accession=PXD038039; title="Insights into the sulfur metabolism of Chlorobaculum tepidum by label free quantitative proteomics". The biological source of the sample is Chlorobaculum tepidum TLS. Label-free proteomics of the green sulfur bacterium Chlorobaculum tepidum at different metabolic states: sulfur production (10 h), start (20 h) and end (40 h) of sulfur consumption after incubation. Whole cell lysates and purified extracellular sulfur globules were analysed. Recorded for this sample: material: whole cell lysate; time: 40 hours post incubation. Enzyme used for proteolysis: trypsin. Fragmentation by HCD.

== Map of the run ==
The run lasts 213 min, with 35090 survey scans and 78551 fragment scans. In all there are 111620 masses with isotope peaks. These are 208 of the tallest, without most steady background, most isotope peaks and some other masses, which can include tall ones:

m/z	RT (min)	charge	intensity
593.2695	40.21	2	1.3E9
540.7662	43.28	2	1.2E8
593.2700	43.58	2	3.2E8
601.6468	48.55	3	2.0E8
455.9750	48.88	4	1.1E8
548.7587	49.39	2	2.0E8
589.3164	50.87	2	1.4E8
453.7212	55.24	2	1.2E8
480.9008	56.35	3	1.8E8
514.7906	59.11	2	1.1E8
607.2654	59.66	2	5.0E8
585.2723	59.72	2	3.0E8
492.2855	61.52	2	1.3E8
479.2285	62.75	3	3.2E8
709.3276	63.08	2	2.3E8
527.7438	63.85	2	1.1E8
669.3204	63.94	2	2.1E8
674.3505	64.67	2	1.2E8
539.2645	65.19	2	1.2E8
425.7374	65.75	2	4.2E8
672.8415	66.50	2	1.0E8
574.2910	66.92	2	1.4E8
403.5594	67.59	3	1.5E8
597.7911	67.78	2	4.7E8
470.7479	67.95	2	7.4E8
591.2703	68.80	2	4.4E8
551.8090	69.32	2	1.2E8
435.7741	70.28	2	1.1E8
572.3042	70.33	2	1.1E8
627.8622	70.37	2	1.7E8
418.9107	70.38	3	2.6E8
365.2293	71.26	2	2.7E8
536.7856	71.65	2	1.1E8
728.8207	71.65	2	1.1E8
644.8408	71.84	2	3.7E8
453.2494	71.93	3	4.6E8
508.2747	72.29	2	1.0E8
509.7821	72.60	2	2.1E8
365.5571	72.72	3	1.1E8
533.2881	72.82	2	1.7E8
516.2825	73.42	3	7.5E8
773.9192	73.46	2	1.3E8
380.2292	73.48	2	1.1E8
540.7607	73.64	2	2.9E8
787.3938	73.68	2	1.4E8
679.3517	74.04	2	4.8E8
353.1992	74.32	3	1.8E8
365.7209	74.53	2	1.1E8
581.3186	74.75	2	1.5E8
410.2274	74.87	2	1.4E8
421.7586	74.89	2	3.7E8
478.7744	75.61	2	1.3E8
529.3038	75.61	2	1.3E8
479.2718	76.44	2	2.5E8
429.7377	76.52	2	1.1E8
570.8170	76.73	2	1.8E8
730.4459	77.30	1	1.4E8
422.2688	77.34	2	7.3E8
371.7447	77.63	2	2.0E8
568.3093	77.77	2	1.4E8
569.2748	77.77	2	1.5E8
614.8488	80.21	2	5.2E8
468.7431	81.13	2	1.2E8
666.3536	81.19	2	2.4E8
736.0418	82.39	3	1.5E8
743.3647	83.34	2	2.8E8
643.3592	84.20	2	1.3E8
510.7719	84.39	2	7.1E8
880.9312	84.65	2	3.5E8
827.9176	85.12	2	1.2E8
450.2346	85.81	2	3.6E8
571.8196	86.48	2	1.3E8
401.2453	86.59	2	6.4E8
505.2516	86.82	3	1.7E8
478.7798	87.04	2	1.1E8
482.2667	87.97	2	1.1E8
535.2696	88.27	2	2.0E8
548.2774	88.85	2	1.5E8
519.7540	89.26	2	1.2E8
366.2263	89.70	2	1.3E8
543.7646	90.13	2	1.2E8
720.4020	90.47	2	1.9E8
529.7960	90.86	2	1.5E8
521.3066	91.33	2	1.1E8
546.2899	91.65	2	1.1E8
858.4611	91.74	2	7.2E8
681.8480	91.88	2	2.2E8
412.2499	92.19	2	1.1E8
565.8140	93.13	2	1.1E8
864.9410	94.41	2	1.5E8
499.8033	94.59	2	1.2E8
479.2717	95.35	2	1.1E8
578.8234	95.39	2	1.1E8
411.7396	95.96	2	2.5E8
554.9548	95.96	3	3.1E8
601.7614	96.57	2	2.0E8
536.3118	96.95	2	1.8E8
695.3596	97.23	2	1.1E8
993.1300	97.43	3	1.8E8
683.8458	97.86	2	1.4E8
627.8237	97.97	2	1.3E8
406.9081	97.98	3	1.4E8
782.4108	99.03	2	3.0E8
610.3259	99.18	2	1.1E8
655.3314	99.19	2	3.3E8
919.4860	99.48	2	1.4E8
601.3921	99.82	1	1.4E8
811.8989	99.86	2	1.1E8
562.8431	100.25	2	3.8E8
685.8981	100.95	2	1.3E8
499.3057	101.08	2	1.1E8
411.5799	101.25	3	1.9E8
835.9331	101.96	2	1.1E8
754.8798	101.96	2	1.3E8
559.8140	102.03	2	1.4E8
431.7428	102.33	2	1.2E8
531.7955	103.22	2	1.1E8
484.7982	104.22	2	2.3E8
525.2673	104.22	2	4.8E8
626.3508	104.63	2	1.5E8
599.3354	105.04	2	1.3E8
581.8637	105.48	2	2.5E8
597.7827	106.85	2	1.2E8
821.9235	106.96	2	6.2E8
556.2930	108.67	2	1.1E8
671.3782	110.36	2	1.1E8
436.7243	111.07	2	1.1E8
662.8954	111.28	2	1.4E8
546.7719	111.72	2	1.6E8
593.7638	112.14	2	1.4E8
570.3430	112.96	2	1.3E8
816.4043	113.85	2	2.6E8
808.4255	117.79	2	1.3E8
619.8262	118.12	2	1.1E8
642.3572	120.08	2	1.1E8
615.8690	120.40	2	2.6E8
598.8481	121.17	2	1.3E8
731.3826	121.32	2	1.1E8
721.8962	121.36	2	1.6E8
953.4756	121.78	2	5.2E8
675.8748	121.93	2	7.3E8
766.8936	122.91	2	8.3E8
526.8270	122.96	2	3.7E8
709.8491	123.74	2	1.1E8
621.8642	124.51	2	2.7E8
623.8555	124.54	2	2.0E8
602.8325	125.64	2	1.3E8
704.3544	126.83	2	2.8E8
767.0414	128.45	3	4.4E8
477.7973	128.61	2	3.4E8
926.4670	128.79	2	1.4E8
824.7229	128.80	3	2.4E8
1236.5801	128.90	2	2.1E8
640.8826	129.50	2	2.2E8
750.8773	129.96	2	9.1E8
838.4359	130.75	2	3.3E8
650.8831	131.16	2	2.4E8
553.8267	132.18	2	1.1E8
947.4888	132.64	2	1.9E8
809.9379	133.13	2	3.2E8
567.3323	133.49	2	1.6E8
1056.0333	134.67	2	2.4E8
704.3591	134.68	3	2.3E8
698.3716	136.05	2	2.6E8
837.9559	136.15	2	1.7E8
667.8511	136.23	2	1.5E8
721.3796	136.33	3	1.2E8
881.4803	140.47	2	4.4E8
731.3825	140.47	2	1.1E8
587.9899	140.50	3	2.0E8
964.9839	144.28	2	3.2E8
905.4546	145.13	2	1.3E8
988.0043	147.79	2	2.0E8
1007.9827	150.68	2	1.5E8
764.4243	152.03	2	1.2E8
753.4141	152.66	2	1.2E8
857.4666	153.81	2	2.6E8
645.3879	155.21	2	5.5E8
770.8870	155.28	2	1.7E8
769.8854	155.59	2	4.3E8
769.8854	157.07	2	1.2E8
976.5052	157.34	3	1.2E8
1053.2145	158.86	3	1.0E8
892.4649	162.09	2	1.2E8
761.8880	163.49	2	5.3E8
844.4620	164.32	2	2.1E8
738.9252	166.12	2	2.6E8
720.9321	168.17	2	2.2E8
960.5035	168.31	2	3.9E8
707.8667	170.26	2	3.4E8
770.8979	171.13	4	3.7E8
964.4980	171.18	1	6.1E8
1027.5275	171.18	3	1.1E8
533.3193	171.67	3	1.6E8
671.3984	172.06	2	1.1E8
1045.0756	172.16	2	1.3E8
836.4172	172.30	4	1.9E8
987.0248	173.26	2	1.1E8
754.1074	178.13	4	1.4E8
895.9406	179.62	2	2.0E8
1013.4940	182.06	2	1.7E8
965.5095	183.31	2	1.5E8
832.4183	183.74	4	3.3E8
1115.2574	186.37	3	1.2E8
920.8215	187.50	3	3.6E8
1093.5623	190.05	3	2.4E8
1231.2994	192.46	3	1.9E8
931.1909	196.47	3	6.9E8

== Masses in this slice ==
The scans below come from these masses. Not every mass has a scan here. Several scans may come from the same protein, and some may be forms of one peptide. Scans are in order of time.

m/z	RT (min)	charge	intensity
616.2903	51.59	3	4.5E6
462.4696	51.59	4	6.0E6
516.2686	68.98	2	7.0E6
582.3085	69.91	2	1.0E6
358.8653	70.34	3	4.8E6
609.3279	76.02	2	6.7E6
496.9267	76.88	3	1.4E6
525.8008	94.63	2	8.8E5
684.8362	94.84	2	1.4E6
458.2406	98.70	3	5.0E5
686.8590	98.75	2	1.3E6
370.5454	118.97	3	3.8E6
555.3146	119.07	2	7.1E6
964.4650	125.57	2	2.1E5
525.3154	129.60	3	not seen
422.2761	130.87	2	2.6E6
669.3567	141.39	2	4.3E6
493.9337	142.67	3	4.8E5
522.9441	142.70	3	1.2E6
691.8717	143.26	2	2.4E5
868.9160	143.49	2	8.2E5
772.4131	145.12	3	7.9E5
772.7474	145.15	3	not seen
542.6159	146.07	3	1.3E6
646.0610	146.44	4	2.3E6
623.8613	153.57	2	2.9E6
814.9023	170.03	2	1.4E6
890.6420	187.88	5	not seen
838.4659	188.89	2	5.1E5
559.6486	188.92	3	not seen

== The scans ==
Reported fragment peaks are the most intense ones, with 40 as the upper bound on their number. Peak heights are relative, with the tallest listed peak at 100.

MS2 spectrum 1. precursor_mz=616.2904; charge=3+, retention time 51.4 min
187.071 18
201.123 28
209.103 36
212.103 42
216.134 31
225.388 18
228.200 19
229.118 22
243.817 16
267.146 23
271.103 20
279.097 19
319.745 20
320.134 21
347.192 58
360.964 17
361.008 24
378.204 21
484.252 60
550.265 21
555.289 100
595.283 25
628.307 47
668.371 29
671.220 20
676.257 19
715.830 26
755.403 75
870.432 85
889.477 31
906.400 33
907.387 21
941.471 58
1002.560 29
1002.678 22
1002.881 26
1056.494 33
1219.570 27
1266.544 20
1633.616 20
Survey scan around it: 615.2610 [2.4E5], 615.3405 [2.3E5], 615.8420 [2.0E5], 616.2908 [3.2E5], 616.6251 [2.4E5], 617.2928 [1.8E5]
Hits:
- GGSSKPNYDADSIAHAEK: very strong, 99%
Peaks accounted for:
555.289 → y5
870.432 → y8
755.403 → y7
484.252 → y4
941.471 → y9
347.192 → y3
628.307 → b7
212.103 → int(PN)
209.103 → int(AH)
906.400 → b9
1056.494 → y10
216.134 → int(SK)
668.371 → y6
201.123 → int(SI)
1219.570 → y11
715.830 → y13^2
378.204 → y7^2
271.103 → b4-H2O
676.257 → int(PNYDAD)
279.097 → int(YD)
187.071 → int(DA)

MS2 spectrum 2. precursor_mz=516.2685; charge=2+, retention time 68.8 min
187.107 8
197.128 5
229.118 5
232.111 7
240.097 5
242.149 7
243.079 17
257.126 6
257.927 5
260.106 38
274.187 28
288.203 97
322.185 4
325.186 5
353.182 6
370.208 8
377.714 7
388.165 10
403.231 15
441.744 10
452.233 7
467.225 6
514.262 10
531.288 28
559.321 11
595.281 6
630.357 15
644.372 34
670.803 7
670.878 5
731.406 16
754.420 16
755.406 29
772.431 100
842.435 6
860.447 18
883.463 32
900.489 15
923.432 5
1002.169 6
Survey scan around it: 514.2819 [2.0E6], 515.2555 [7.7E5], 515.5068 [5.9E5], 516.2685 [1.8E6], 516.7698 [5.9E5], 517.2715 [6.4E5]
Hits:
- MQQLQDLR: very strong, 99%
Peaks accounted for:
772.431 → y6
288.203 → y2
260.106 → b2
644.372 → y5
883.463 → y7-NH3
755.406 → y6-NH3
531.288 → y4
243.079 → b2-NH3
754.420 → y6-H2O
403.231 → y3
900.489 → y7
514.262 → y4-NH3
388.165 → b3
441.744 → y7-H2O^2
370.208 → int(QQL)
377.714 → y6-H2O^2
232.111 → a2
242.149 → int(QL)
257.126 → int(QQ)
229.118 → int(DL)

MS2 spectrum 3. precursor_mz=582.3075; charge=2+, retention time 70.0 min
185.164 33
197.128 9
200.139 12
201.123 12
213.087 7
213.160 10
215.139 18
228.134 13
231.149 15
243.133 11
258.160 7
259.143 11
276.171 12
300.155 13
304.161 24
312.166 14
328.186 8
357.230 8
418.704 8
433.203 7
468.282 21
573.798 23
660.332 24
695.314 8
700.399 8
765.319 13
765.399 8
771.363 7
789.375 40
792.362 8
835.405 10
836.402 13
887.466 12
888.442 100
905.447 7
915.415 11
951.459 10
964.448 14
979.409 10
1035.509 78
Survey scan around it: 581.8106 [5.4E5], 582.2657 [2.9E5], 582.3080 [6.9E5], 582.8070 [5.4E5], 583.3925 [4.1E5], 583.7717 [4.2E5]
Hits:
- KFVENLEER: very strong, 99%
Peaks accounted for:
888.442 → y7
1035.509 → y8
789.375 → y6
304.161 → y2
660.332 → y5
573.798 → precursor-NH3^2
215.139 → int(LE-CO)
228.134 → int(NL)
276.171 → b2
200.139 → int(NL-CO)
259.143 → b2-NH3
243.133 → int(LE)
357.230 → b3-H2O
258.160 → b2-H2O
433.203 → y3
771.363 → y6-H2O

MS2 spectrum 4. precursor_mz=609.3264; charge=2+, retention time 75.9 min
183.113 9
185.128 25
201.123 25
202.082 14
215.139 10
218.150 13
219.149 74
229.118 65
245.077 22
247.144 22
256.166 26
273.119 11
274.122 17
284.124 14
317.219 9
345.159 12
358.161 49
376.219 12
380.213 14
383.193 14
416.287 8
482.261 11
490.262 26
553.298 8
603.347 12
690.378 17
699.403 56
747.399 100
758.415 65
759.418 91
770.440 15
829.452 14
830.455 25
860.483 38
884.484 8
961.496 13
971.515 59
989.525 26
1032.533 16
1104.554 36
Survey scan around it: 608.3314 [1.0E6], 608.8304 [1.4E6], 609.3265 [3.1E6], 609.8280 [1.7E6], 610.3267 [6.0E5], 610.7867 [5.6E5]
Hits:
- IDELGSINSAAK: strong, 90%
Peaks accounted for:
747.399 → y8
229.118 → b2
971.515 → y10-H2O
358.161 → b3
860.483 → y9
1104.554 → y11
490.262 → y5
989.525 → y10
201.123 → a2
245.077 → int(DE)
690.378 → y7
202.082 → int(NS)
218.150 → y2
376.219 → y4
603.347 → y6
273.119 → int(NSA)
Likely interfering peptide: FVSNAPADVVAK (2+, m/z 609.33): b2 247.144, y3 317.219, y4 416.287, y7 699.403, y8 770.440, y9 884.484

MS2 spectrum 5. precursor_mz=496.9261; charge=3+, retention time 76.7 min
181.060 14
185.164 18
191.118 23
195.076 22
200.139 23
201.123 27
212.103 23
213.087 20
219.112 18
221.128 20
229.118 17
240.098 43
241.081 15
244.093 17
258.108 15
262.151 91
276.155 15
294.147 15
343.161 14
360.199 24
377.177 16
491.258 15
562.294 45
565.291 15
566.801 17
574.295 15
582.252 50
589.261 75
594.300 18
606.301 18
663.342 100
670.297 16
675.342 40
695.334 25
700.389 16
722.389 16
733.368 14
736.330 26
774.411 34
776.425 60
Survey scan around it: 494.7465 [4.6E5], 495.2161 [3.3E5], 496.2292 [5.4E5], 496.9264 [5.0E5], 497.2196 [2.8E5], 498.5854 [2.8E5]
Hits:
- QEVENILTGKDSR: very strong, 99%
Peaks accounted for:
663.342 → y6
262.151 → y2
776.425 → y7
582.252 → b5-H2O
562.294 → y5
240.098 → b2-H2O
201.123 → int(EV-CO)
695.334 → b6-H2O
244.093 → int(EN)
566.801 → y10^2
229.118 → int(EV)
377.177 → y3
258.108 → b2
241.081 → b2-NH3
343.161 → int(VEN)

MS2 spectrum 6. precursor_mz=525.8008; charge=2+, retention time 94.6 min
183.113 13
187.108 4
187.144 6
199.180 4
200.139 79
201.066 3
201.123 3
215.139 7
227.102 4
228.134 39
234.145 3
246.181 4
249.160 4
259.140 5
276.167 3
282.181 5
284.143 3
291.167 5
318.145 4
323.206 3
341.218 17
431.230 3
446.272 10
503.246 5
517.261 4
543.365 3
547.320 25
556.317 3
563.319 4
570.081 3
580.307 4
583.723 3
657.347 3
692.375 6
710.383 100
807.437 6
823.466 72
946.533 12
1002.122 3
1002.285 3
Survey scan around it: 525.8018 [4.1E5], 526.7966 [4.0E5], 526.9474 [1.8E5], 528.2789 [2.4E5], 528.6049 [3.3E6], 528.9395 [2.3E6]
Hits:
- NLIYTAVTR: very strong, 99%
Peaks accounted for:
710.383 → y6
200.139 → a2
823.466 → y7
228.134 → b2
547.320 → y5
341.218 → b3
183.113 → int(VT-H2O)
446.272 → y4
692.375 → y6-H2O
259.140 → y2-NH3
276.167 → y2
201.123 → int(VT)
323.206 → b3-H2O

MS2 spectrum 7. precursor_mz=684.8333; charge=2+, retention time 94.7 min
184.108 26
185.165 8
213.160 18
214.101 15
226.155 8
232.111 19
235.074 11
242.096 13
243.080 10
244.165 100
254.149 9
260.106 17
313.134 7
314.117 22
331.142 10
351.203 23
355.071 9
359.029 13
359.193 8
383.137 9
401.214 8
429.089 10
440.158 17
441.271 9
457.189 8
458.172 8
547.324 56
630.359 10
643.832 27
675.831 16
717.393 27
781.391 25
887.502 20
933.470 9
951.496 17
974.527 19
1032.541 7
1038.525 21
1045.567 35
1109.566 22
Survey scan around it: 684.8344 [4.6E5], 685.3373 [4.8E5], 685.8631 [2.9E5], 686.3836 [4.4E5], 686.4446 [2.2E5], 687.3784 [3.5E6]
Hits:
- QMASGLSM(ox)PVGFK: very strong, 99%
Peaks accounted for:
547.324 → y5
1045.567 → y11-CH4SO
717.393 → y7-CH4SO
781.391 → y7
351.203 → y3
1109.566 → y11
314.117 → b3-NH3
1038.525 → y10
887.502 → y9-CH4SO
232.111 → a2
974.527 → y10-CH4SO
951.496 → y9
260.106 → b2
675.831 → precursor-H2O^2
242.096 → b2-H2O
235.074 → int(SM(ox))
243.080 → b2-NH3
630.359 → y6-CH4SO
331.142 → b3
254.149 → int(PVG)
458.172 → b5-NH3
457.189 → b5-H2O
313.134 → b3-H2O

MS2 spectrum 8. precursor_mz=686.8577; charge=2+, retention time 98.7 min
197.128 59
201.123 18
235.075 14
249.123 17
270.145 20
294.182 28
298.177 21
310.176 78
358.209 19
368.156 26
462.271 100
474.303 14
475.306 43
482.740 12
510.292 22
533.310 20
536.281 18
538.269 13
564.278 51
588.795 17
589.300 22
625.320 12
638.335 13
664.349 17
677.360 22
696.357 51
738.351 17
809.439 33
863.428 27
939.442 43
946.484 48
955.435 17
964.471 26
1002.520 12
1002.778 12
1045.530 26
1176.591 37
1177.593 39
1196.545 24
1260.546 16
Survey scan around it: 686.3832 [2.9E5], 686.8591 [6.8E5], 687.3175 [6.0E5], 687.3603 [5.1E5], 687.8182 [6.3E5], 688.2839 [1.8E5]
Hits:
- PVTEHIADTVYK: very strong, 99%
Peaks accounted for:
310.176 → y2
197.128 → b2
564.278 → b5
696.357 → y6
1177.593 → y10+i
1176.591 → y10
809.439 → y7
863.428 → b8
964.471 → b9
1045.530 → b10-H2O
368.156 → int(TEH)
510.292 → y4
677.360 → b6
589.300 → y10^2+i
298.177 → b3
201.123 → int(VT)
536.281 → a5
588.795 → y10^2
538.269 → y9^2
638.335 → y11^2
482.740 → b9^2
625.320 → y5

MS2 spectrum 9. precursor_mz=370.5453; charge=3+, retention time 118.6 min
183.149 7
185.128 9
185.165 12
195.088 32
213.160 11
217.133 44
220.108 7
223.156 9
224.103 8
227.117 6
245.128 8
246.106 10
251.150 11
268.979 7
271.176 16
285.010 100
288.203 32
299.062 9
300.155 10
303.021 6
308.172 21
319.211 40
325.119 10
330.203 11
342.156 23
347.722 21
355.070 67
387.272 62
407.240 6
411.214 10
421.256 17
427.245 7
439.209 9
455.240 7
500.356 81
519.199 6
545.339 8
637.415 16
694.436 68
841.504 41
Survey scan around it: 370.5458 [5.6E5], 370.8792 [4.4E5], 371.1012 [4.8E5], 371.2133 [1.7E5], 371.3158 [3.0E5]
Hits:
- GNPFGHLVLR: very strong, 99%
Peaks accounted for:
500.356 → y4
694.436 → y6
387.272 → y3
217.133 → int(PF-CO)
841.504 → y7
319.211 → y5^2
288.203 → y2
195.088 → int(GH)
342.156 → int(FGH)
347.722 → y6^2
308.172 → int(GHL)
421.256 → y7^2
271.176 → y2-NH3
637.415 → y5
185.165 → int(LV-CO)
251.150 → int(HL)
213.160 → int(LV)
223.156 → int(HL-CO)
439.209 → int(PFGH)
245.128 → int(PF)
455.240 → int(FGHL)
407.240 → int(GHLV)

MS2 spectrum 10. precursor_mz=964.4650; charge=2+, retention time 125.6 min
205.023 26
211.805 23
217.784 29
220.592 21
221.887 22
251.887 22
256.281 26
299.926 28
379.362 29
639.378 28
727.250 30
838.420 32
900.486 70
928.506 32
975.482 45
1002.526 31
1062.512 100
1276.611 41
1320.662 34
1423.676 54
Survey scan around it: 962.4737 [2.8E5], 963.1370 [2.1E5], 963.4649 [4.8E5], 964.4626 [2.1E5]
Hits: no peptide assigned

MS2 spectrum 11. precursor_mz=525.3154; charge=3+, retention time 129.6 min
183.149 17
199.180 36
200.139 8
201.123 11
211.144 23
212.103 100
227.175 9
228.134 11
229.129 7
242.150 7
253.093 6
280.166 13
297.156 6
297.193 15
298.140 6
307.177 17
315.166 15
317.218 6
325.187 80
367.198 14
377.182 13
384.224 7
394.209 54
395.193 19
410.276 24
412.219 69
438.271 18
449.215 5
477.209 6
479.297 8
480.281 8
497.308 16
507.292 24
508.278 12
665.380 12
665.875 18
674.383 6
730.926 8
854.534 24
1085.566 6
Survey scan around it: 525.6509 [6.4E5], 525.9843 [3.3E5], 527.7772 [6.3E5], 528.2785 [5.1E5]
Hits:
- LLQIDHPLVVEAVK: strong, 90%
Peaks accounted for:
199.180 → a2
854.534 → y8
665.875 → y12-NH3^2
665.380 → y12-H2O^2
227.175 → b2
730.926 → y13^2
674.383 → y12^2
317.218 → y3

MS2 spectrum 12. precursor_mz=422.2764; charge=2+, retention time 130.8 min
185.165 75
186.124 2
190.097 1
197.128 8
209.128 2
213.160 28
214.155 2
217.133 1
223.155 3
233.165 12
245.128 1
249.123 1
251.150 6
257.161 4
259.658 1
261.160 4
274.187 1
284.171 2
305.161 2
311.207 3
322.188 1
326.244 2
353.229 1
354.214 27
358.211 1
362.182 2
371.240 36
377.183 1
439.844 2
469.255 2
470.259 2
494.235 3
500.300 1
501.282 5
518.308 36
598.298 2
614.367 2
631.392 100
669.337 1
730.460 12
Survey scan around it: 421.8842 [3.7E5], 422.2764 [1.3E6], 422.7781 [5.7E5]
Hits:
- LVLFPVR: very strong, 99%
Peaks accounted for:
631.392 → y5
185.165 → a2
518.308 → y4
371.240 → y3
213.160 → b2
354.214 → y3-NH3
730.460 → y6
233.165 → int(LF-CO)
197.128 → int(PV)
501.282 → y4-NH3
261.160 → int(LF)
257.161 → y2-NH3
326.244 → b3
614.367 → y5-NH3
217.133 → int(FP-CO)
259.658 → y4^2
500.300 → y4-H2O
274.187 → y2
358.211 → int(LFP)
353.229 → y3-H2O
245.128 → int(FP)

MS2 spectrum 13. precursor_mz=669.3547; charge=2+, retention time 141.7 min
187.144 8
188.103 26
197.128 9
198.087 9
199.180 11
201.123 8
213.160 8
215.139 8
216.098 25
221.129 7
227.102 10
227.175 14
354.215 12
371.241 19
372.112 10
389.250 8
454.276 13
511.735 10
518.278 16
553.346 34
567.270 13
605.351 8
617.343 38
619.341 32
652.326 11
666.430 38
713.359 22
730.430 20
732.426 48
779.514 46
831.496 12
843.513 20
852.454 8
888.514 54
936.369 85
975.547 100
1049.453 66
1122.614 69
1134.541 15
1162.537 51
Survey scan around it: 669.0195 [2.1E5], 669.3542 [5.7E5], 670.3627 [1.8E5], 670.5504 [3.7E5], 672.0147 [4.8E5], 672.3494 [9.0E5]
Hits:
- NTFSGVITELTR: very strong, 99%
Peaks accounted for:
975.547 → y9
1122.614 → y10
888.514 → y8
732.426 → y6
619.341 → y5
188.103 → a2
216.098 → b2
371.241 → y3-H2O
831.496 → y7
198.087 → b2-H2O
389.250 → y3
Likely interfering peptide: YEERQDDLIILVM(ox)PVR (3+, m/z 669.02): y4 518.278, y5 617.343, y6 730.430, y7 843.513, b7 936.369, b8 1049.453, b9 1162.537

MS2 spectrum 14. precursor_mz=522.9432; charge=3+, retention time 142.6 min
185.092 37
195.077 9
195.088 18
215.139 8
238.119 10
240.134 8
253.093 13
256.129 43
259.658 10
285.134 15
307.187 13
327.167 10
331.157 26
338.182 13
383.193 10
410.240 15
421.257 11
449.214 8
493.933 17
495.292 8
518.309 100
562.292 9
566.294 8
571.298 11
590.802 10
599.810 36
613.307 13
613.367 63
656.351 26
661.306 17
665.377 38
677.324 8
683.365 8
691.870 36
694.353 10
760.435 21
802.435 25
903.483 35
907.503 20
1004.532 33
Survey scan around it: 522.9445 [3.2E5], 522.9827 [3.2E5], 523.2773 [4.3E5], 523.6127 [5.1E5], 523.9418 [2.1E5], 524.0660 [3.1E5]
Hits:
- SPALGHTTHFPVFR: very strong, 99%
Peaks accounted for:
518.309 → y4
256.129 → b3
665.377 → y5
185.092 → b2
691.870 → y12^2
599.810 → y10^2
903.483 → y7
1004.532 → y8
656.351 → y11^2
802.435 → y6
195.088 → int(GH)
493.933 → y13^3
285.134 → int(HF)
421.257 → y3
571.298 → y9^2
590.802 → y10-H2O^2
238.119 → b3-H2O
259.658 → y4^2
562.292 → y9-H2O^2

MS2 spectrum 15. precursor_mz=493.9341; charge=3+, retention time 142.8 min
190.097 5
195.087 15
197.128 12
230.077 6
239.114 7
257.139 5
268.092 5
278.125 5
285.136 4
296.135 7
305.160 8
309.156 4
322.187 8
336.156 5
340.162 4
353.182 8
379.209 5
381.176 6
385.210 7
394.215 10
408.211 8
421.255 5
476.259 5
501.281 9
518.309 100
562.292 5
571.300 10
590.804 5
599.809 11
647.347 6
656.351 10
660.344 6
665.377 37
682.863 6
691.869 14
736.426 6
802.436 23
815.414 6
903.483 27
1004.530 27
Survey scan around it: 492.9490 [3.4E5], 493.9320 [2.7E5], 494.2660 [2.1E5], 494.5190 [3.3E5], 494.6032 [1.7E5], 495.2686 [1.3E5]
Relative to scan 14, the neutral mass is about 87.03 Da lighter. The two peak together, so the shorter may have broken off the longer in the ion source. The peaks in common include that scan's y5, y6, y7, y8, y9^2, y10^2, y11^2 and y12^2.
Hits:
- PALGHTTHFPVFR: very strong, 99%
Peaks accounted for:
518.309 → y4
665.377 → y5
903.483 → y7
1004.530 → y8
802.436 → y6
195.087 → int(GH)
691.869 → y12^2
197.128 → int(PV)
599.809 → y10^2
571.300 → y9^2
656.351 → y11^2
501.281 → y4-NH3
322.187 → y2
305.160 → y2-NH3
408.211 → b8^2
239.114 → int(HT)
296.135 → int(GHT)
815.414 → b8
660.344 → b7-H2O
647.347 → y11-H2O^2
682.863 → y12-H2O^2
590.804 → y10-H2O^2
476.259 → b5
379.209 → int(ALGH)
421.255 → y3
562.292 → y9-H2O^2
257.139 → int(HF-CO)
278.125 → int(GHT-H2O)
285.136 → int(HF)
340.162 → int(HTT)

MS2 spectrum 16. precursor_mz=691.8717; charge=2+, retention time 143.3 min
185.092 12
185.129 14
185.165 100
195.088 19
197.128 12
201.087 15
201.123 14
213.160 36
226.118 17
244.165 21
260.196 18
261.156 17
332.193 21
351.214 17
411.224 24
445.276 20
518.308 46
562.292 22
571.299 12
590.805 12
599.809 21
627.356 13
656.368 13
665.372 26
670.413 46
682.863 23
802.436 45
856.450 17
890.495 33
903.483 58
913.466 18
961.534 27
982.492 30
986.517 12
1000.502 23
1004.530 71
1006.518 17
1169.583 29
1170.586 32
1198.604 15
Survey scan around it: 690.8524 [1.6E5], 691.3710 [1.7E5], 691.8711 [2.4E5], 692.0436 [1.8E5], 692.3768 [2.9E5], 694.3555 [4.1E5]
Compared with scan 15, this peptide measures about 97.05 Da lighter. Shared peaks include scan 15's y4, y5, y6, y7, y8, y9^2 and y10^2.
Hits:
- ALGHTTHFPVFR: very strong, 99%
Peaks accounted for:
1004.530 → y8
903.483 → y7
518.308 → y4
802.436 → y6
665.372 → y5
682.863 → precursor-H2O^2
562.292 → y9-H2O^2
599.809 → y10^2
1198.604 → y10
185.129 → b2
571.299 → y9^2
986.517 → y8-H2O
590.805 → y10-H2O^2

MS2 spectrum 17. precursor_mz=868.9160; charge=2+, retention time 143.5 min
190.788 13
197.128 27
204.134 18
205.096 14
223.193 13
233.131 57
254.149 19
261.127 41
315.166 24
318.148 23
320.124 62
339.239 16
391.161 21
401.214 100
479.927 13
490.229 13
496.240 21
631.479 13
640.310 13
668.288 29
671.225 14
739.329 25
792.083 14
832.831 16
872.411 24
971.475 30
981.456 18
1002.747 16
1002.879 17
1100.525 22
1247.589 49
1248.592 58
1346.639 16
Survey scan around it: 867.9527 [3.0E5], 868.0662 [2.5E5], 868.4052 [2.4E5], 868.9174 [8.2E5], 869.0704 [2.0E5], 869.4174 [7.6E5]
Hits:
- FGDAVFEVIENDPER: strong, 90%
Peaks accounted for:
401.214 → y3
320.124 → b3
1248.592 → y10+i
1247.589 → y10
971.475 → y8
872.411 → y7
1100.525 → y9
391.161 → b4
205.096 → b2
490.229 → b5

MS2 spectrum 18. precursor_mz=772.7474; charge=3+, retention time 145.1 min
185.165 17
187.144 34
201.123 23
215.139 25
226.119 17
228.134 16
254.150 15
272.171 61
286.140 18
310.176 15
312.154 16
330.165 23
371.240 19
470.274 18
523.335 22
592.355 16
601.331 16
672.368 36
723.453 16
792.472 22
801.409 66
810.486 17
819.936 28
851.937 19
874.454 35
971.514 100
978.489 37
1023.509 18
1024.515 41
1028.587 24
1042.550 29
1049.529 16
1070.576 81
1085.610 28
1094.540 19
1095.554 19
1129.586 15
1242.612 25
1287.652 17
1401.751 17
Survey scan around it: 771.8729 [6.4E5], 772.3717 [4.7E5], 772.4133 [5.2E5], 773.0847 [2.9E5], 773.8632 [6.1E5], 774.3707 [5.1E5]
Hits:
- RVPGISISFAGTSAGIEATEVPR as its M+1 isotope: very strong, 99%
Peaks accounted for:
971.514 → y9
801.409 → y7
272.171 → y2
672.368 → y6
1042.550 → y10
1085.610 → b11
1028.587 → b10
201.123 → int(IS)
330.165 → int(TEV)
792.472 → b8-H2O
523.335 → b5
371.240 → y3
470.274 → b9-H2O^2
810.486 → b8
1401.751 → b15
1287.652 → y13
723.453 → b7
312.154 → int(TEV-H2O)
592.355 → b6-H2O
601.331 → y5
254.150 → int(VPG)
1129.586 → y11

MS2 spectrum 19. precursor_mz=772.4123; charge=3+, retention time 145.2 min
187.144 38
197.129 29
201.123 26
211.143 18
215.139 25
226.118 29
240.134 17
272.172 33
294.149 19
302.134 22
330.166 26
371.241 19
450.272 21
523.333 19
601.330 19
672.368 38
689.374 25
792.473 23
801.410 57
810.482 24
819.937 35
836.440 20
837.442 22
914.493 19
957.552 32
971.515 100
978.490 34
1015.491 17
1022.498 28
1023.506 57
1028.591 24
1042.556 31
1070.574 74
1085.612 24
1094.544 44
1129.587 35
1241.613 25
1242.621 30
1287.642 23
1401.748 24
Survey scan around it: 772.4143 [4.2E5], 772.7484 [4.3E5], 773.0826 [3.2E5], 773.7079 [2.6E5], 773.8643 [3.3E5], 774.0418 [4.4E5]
Hits:
- RVPGISISFAGTSAGIEATEVPR: strong, 90%
Peaks accounted for:
971.515 → y9
801.410 → y7
672.368 → y6
1129.587 → y11
272.172 → y2
957.552 → b9
1042.556 → y10
197.129 → int(VP)
330.166 → int(TEV)
201.123 → int(IS)
810.482 → b8
1028.591 → b10
1085.612 → b11
1401.748 → b15
792.473 → b8-H2O
1287.642 → y13
302.134 → int(EAT)
914.493 → y8
371.241 → y3
601.330 → y5
523.333 → b5

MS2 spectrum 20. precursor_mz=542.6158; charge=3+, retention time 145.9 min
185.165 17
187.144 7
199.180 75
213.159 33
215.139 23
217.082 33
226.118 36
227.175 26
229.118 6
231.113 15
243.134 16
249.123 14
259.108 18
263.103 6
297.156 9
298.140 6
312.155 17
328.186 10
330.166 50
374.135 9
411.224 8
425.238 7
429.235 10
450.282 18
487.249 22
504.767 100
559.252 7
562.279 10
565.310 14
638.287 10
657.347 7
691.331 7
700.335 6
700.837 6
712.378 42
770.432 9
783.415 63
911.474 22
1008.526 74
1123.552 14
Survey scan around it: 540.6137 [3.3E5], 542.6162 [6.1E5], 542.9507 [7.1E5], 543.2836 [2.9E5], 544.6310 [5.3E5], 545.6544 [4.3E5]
Hits:
- LLEFDPQAFDFKR: very strong, 99%
Peaks accounted for:
504.767 → y8^2
199.180 → a2
1008.526 → y8
783.415 → y6
712.378 → y5
226.118 → int(PQ)
227.175 → b2
215.139 → int(LE-CO)
911.474 → y7
450.282 → y3
243.134 → int(LE)
565.310 → y4
1123.552 → y9
562.279 → y9^2
297.156 → int(PQA)
559.252 → int(PQAFD)
691.331 → y11-H2O^2
700.837 → y11^2+i
700.335 → y11^2
263.103 → int(FD)

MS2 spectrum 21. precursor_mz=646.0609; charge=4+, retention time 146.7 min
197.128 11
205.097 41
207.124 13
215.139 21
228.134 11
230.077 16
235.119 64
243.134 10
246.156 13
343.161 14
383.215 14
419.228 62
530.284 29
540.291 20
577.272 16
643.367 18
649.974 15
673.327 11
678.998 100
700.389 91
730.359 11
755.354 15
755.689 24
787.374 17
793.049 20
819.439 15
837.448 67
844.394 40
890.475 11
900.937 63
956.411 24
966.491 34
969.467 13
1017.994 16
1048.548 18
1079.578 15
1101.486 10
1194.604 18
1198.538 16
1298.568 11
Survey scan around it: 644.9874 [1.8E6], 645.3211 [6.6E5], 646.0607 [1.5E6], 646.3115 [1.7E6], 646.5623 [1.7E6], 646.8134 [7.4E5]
Hits:
- GFINDPHLNDTYDIEHGLFHAR: very strong, 99%
Peaks accounted for:
678.998 → y17^3
700.389 → y6
837.448 → y7
235.119 → int(PH)
900.937 → y15^2
419.228 → y7^2
205.097 → b2
844.394 → y14^2
966.491 → y8
530.284 → y4
755.689 → y19^3+i
215.139 → int(IE-CO)
793.049 → y20^3
540.291 → y9^2
1194.604 → y10
643.367 → y5
787.374 → y13^2
1017.994 → y17^2
230.077 → int(ND)
577.272 → int(PHLND)
1079.578 → y9
755.354 → y19^3
383.215 → y3
343.161 → int(IND)
969.467 → y16^2
207.124 → int(PH-CO)
246.156 → y2
228.134 → int(IN)
243.134 → int(IE)

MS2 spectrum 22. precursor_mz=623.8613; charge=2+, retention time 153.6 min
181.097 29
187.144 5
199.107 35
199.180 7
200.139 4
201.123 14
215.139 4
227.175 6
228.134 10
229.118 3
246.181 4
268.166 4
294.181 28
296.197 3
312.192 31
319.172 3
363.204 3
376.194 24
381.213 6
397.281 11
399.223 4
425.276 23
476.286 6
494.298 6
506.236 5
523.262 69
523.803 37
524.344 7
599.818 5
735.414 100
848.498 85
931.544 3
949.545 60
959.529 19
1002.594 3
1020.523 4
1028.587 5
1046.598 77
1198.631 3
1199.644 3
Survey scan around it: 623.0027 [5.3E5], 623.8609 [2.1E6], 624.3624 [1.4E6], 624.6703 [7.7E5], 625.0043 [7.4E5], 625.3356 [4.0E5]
Hits:
- SLPTLLVFGGSR: very strong, 99%
Peaks accounted for:
735.414 → y7
848.498 → y8
1046.598 → y10
523.262 → y5
949.545 → y9
523.803 → y10^2
199.107 → int(PT)
312.192 → int(LPT)
181.097 → int(PT-H2O)
294.181 → int(LPT-H2O)
376.194 → y4
425.276 → int(LPTL)
201.123 → b2
524.344 → int(PTLLV)
199.180 → int(LL-CO)
494.298 → b5-H2O
227.175 → int(LL)
381.213 → b4-H2O
506.236 → y5-NH3
187.144 → int(TL-CO)
1028.587 → y10-H2O
215.139 → int(TL)
399.223 → b4
319.172 → y3
931.544 → y9-H2O

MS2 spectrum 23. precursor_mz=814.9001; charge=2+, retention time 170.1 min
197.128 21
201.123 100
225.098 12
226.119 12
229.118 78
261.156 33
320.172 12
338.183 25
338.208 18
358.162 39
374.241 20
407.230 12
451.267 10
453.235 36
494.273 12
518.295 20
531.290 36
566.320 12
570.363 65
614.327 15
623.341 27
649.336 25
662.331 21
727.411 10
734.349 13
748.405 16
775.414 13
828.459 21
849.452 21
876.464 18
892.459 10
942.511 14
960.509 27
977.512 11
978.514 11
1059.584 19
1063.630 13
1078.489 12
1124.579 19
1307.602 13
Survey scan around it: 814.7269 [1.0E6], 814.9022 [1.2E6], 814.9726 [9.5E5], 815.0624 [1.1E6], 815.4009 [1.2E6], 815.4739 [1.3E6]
Hits:
- DLEFFQTVMSNGLK: very strong, 99%
Peaks accounted for:
201.123 → a2
229.118 → b2
358.162 → b3
649.336 → y6
849.452 → y8
518.295 → y5
1124.579 → y10
748.405 → y7
978.514 → y9+i
977.512 → y9

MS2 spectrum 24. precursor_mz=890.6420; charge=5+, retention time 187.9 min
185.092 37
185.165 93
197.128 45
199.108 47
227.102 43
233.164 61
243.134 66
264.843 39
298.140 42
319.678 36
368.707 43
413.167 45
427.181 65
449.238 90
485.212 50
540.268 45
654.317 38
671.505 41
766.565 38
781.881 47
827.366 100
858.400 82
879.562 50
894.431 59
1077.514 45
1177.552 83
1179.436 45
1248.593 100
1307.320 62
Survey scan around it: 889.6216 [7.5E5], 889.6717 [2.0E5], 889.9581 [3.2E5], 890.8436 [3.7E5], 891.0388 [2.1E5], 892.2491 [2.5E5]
Hits:
- VIQTVNNYDKEVFNGDIGLIEAIDPEAEIATAFFFDHHR as its M+1 isotope: very weak, 35%
- VIQTVNNYDKEVFN(deam)GDIGLIEAIDPEAEIATAFFFDHHR: very weak, 15%
The 1 Da shift has two readings: isotope or deamidation.
Peaks accounted for, taking the likeliest candidate:
1248.593 → y10
185.165 → a2
449.238 → y3
1177.552 → y9
858.400 → y6
427.181 → int(PEAE)
894.431 → y15^2
540.268 → int(PEAEI)
413.167 → int(DPEA)
298.140 → int(PEA)

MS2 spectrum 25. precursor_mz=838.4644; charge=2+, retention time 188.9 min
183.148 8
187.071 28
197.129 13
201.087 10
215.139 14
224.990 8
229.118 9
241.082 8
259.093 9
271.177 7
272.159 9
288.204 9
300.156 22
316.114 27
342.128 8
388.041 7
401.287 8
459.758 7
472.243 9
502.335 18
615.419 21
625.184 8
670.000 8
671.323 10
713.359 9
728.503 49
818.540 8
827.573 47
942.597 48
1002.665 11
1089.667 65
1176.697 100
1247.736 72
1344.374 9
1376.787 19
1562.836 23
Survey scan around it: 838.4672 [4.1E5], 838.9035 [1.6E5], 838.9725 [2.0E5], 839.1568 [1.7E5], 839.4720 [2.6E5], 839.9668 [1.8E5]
Hits:
- IGEEASFDVILTLLR: very strong, 99%
Peaks accounted for:
1176.697 → y10
1247.736 → y11
1089.667 → y9
728.503 → y6
942.597 → y8
827.573 → y7
187.071 → int(GE)
316.114 → int(GEE)
1562.836 → y14
300.156 → b3
615.419 → y5
1376.787 → y12
502.335 → y4
215.139 → int(LT)
197.129 → int(LT-H2O)
201.087 → int(EA)
288.204 → y2
272.159 → a3
259.093 → int(EE)
241.082 → int(EE-H2O)
401.287 → y3
271.177 → y2-NH3

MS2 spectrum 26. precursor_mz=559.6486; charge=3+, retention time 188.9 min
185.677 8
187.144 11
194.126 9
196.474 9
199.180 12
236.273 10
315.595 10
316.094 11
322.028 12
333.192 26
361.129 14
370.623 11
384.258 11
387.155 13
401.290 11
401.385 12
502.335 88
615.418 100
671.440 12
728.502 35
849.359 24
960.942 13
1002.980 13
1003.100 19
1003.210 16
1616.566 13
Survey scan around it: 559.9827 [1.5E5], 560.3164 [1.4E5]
Hits:
- IGEEASFDVILTLLR as its M+1 isotope: strong, 90%
Peaks accounted for:
615.418 → y5
502.335 → y4
728.502 → y6
849.359 → b8
401.290 → y3
384.258 → y3-NH3

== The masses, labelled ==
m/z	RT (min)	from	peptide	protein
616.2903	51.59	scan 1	GGSSKPNYDADSIAHAEK	aroF
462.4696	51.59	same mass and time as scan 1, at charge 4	GGSSKPNYDADSIAHAEK	aroF
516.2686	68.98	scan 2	MQQLQDLR	aroF
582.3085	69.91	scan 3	KFVENLEER	modE
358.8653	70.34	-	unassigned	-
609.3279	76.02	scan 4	IDELGSINSAAK	modE
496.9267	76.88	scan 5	QEVENILTGKDSR	aroF
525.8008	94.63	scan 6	NLIYTAVTR	recD2
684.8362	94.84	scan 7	QMASGLSM(ox)PVGFK	aroF
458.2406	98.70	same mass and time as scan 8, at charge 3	PVTEHIADTVYK	aroF
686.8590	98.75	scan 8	PVTEHIADTVYK	aroF
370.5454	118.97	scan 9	GNPFGHLVLR	aroF
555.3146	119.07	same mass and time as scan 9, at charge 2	GNPFGHLVLR	aroF
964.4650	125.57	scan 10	unassigned	-
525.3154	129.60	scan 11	LLQIDHPLVVEAVK	recD2
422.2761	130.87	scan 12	LVLFPVR	murG
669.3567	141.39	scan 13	NTFSGVITELTR	modE
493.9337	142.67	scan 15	PALGHTTHFPVFR	soxA
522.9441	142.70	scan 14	SPALGHTTHFPVFR	soxA
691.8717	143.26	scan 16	ALGHTTHFPVFR	soxA
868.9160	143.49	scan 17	FGDAVFEVIENDPER	recD2
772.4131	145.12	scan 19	RVPGISISFAGTSAGIEATEVPR	murG
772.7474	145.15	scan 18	RVPGISISFAGTSAGIEATEVPR as its M+1 isotope	murG
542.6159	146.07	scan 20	LLEFDPQAFDFKR	recD2
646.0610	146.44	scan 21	GFINDPHLNDTYDIEHGLFHAR	aroF
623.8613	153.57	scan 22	SLPTLLVFGGSR	murG
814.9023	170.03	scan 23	DLEFFQTVMSNGLK	soxA
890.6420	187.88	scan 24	VIQTVNNYDKEVFNGDIGLIEAIDPEAEIATAFFFDHHR as its M+1 isotope (only a guess)	recD2, if the peptide is right
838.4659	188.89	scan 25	IGEEASFDVILTLLR	murG
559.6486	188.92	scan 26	IGEEASFDVILTLLR as its M+1 isotope	murG

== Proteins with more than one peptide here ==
- Scans 1, 2, 5, 7, 8, 9 and 21: 7 peptides of Phospho-2-dehydro-3-deoxyheptonate aldolase (aroF, Q8KDR4). These scans cover residues 1-8, 26-37, 40-52, 105-126, 173-185 and 224-251 of its 353 residues.
- Scans 3, 4 and 13: 3 peptides of Molybdenum transport protein ModE (modE, Q8KC82). These scans cover residues 35-46, 105-113 and 135-146 of its 269 residues.
- Scans 6, 11, 17 and 20: 4 peptides of ATP-dependent RecD2 DNA helicase (recD2, Q8KCL3). These scans cover residues 113-127, 251-264, 401-413 and 681-689 of its 734 residues. Scan 24 may belong here too.
- Scans 12, 18, 19, 22, 25 and 26: 4 peptides of UDP-N-acetylglucosamine--N-acetylmuramyl-(pentapeptide) pyrophosphoryl-undecaprenol N-acetylglucosamine transferase (murG, Q8KGD4). These scans cover residues 27-49, 54-60, 189-200 and 316-330 of its 364 residues.
- Scans 14, 15, 16 and 23: 4 peptides of L-cysteine S-thiosulfotransferase subunit SoxA (soxA, Q8KDM7). These scans cover residues 218-231 and 265-278 of its 286 residues.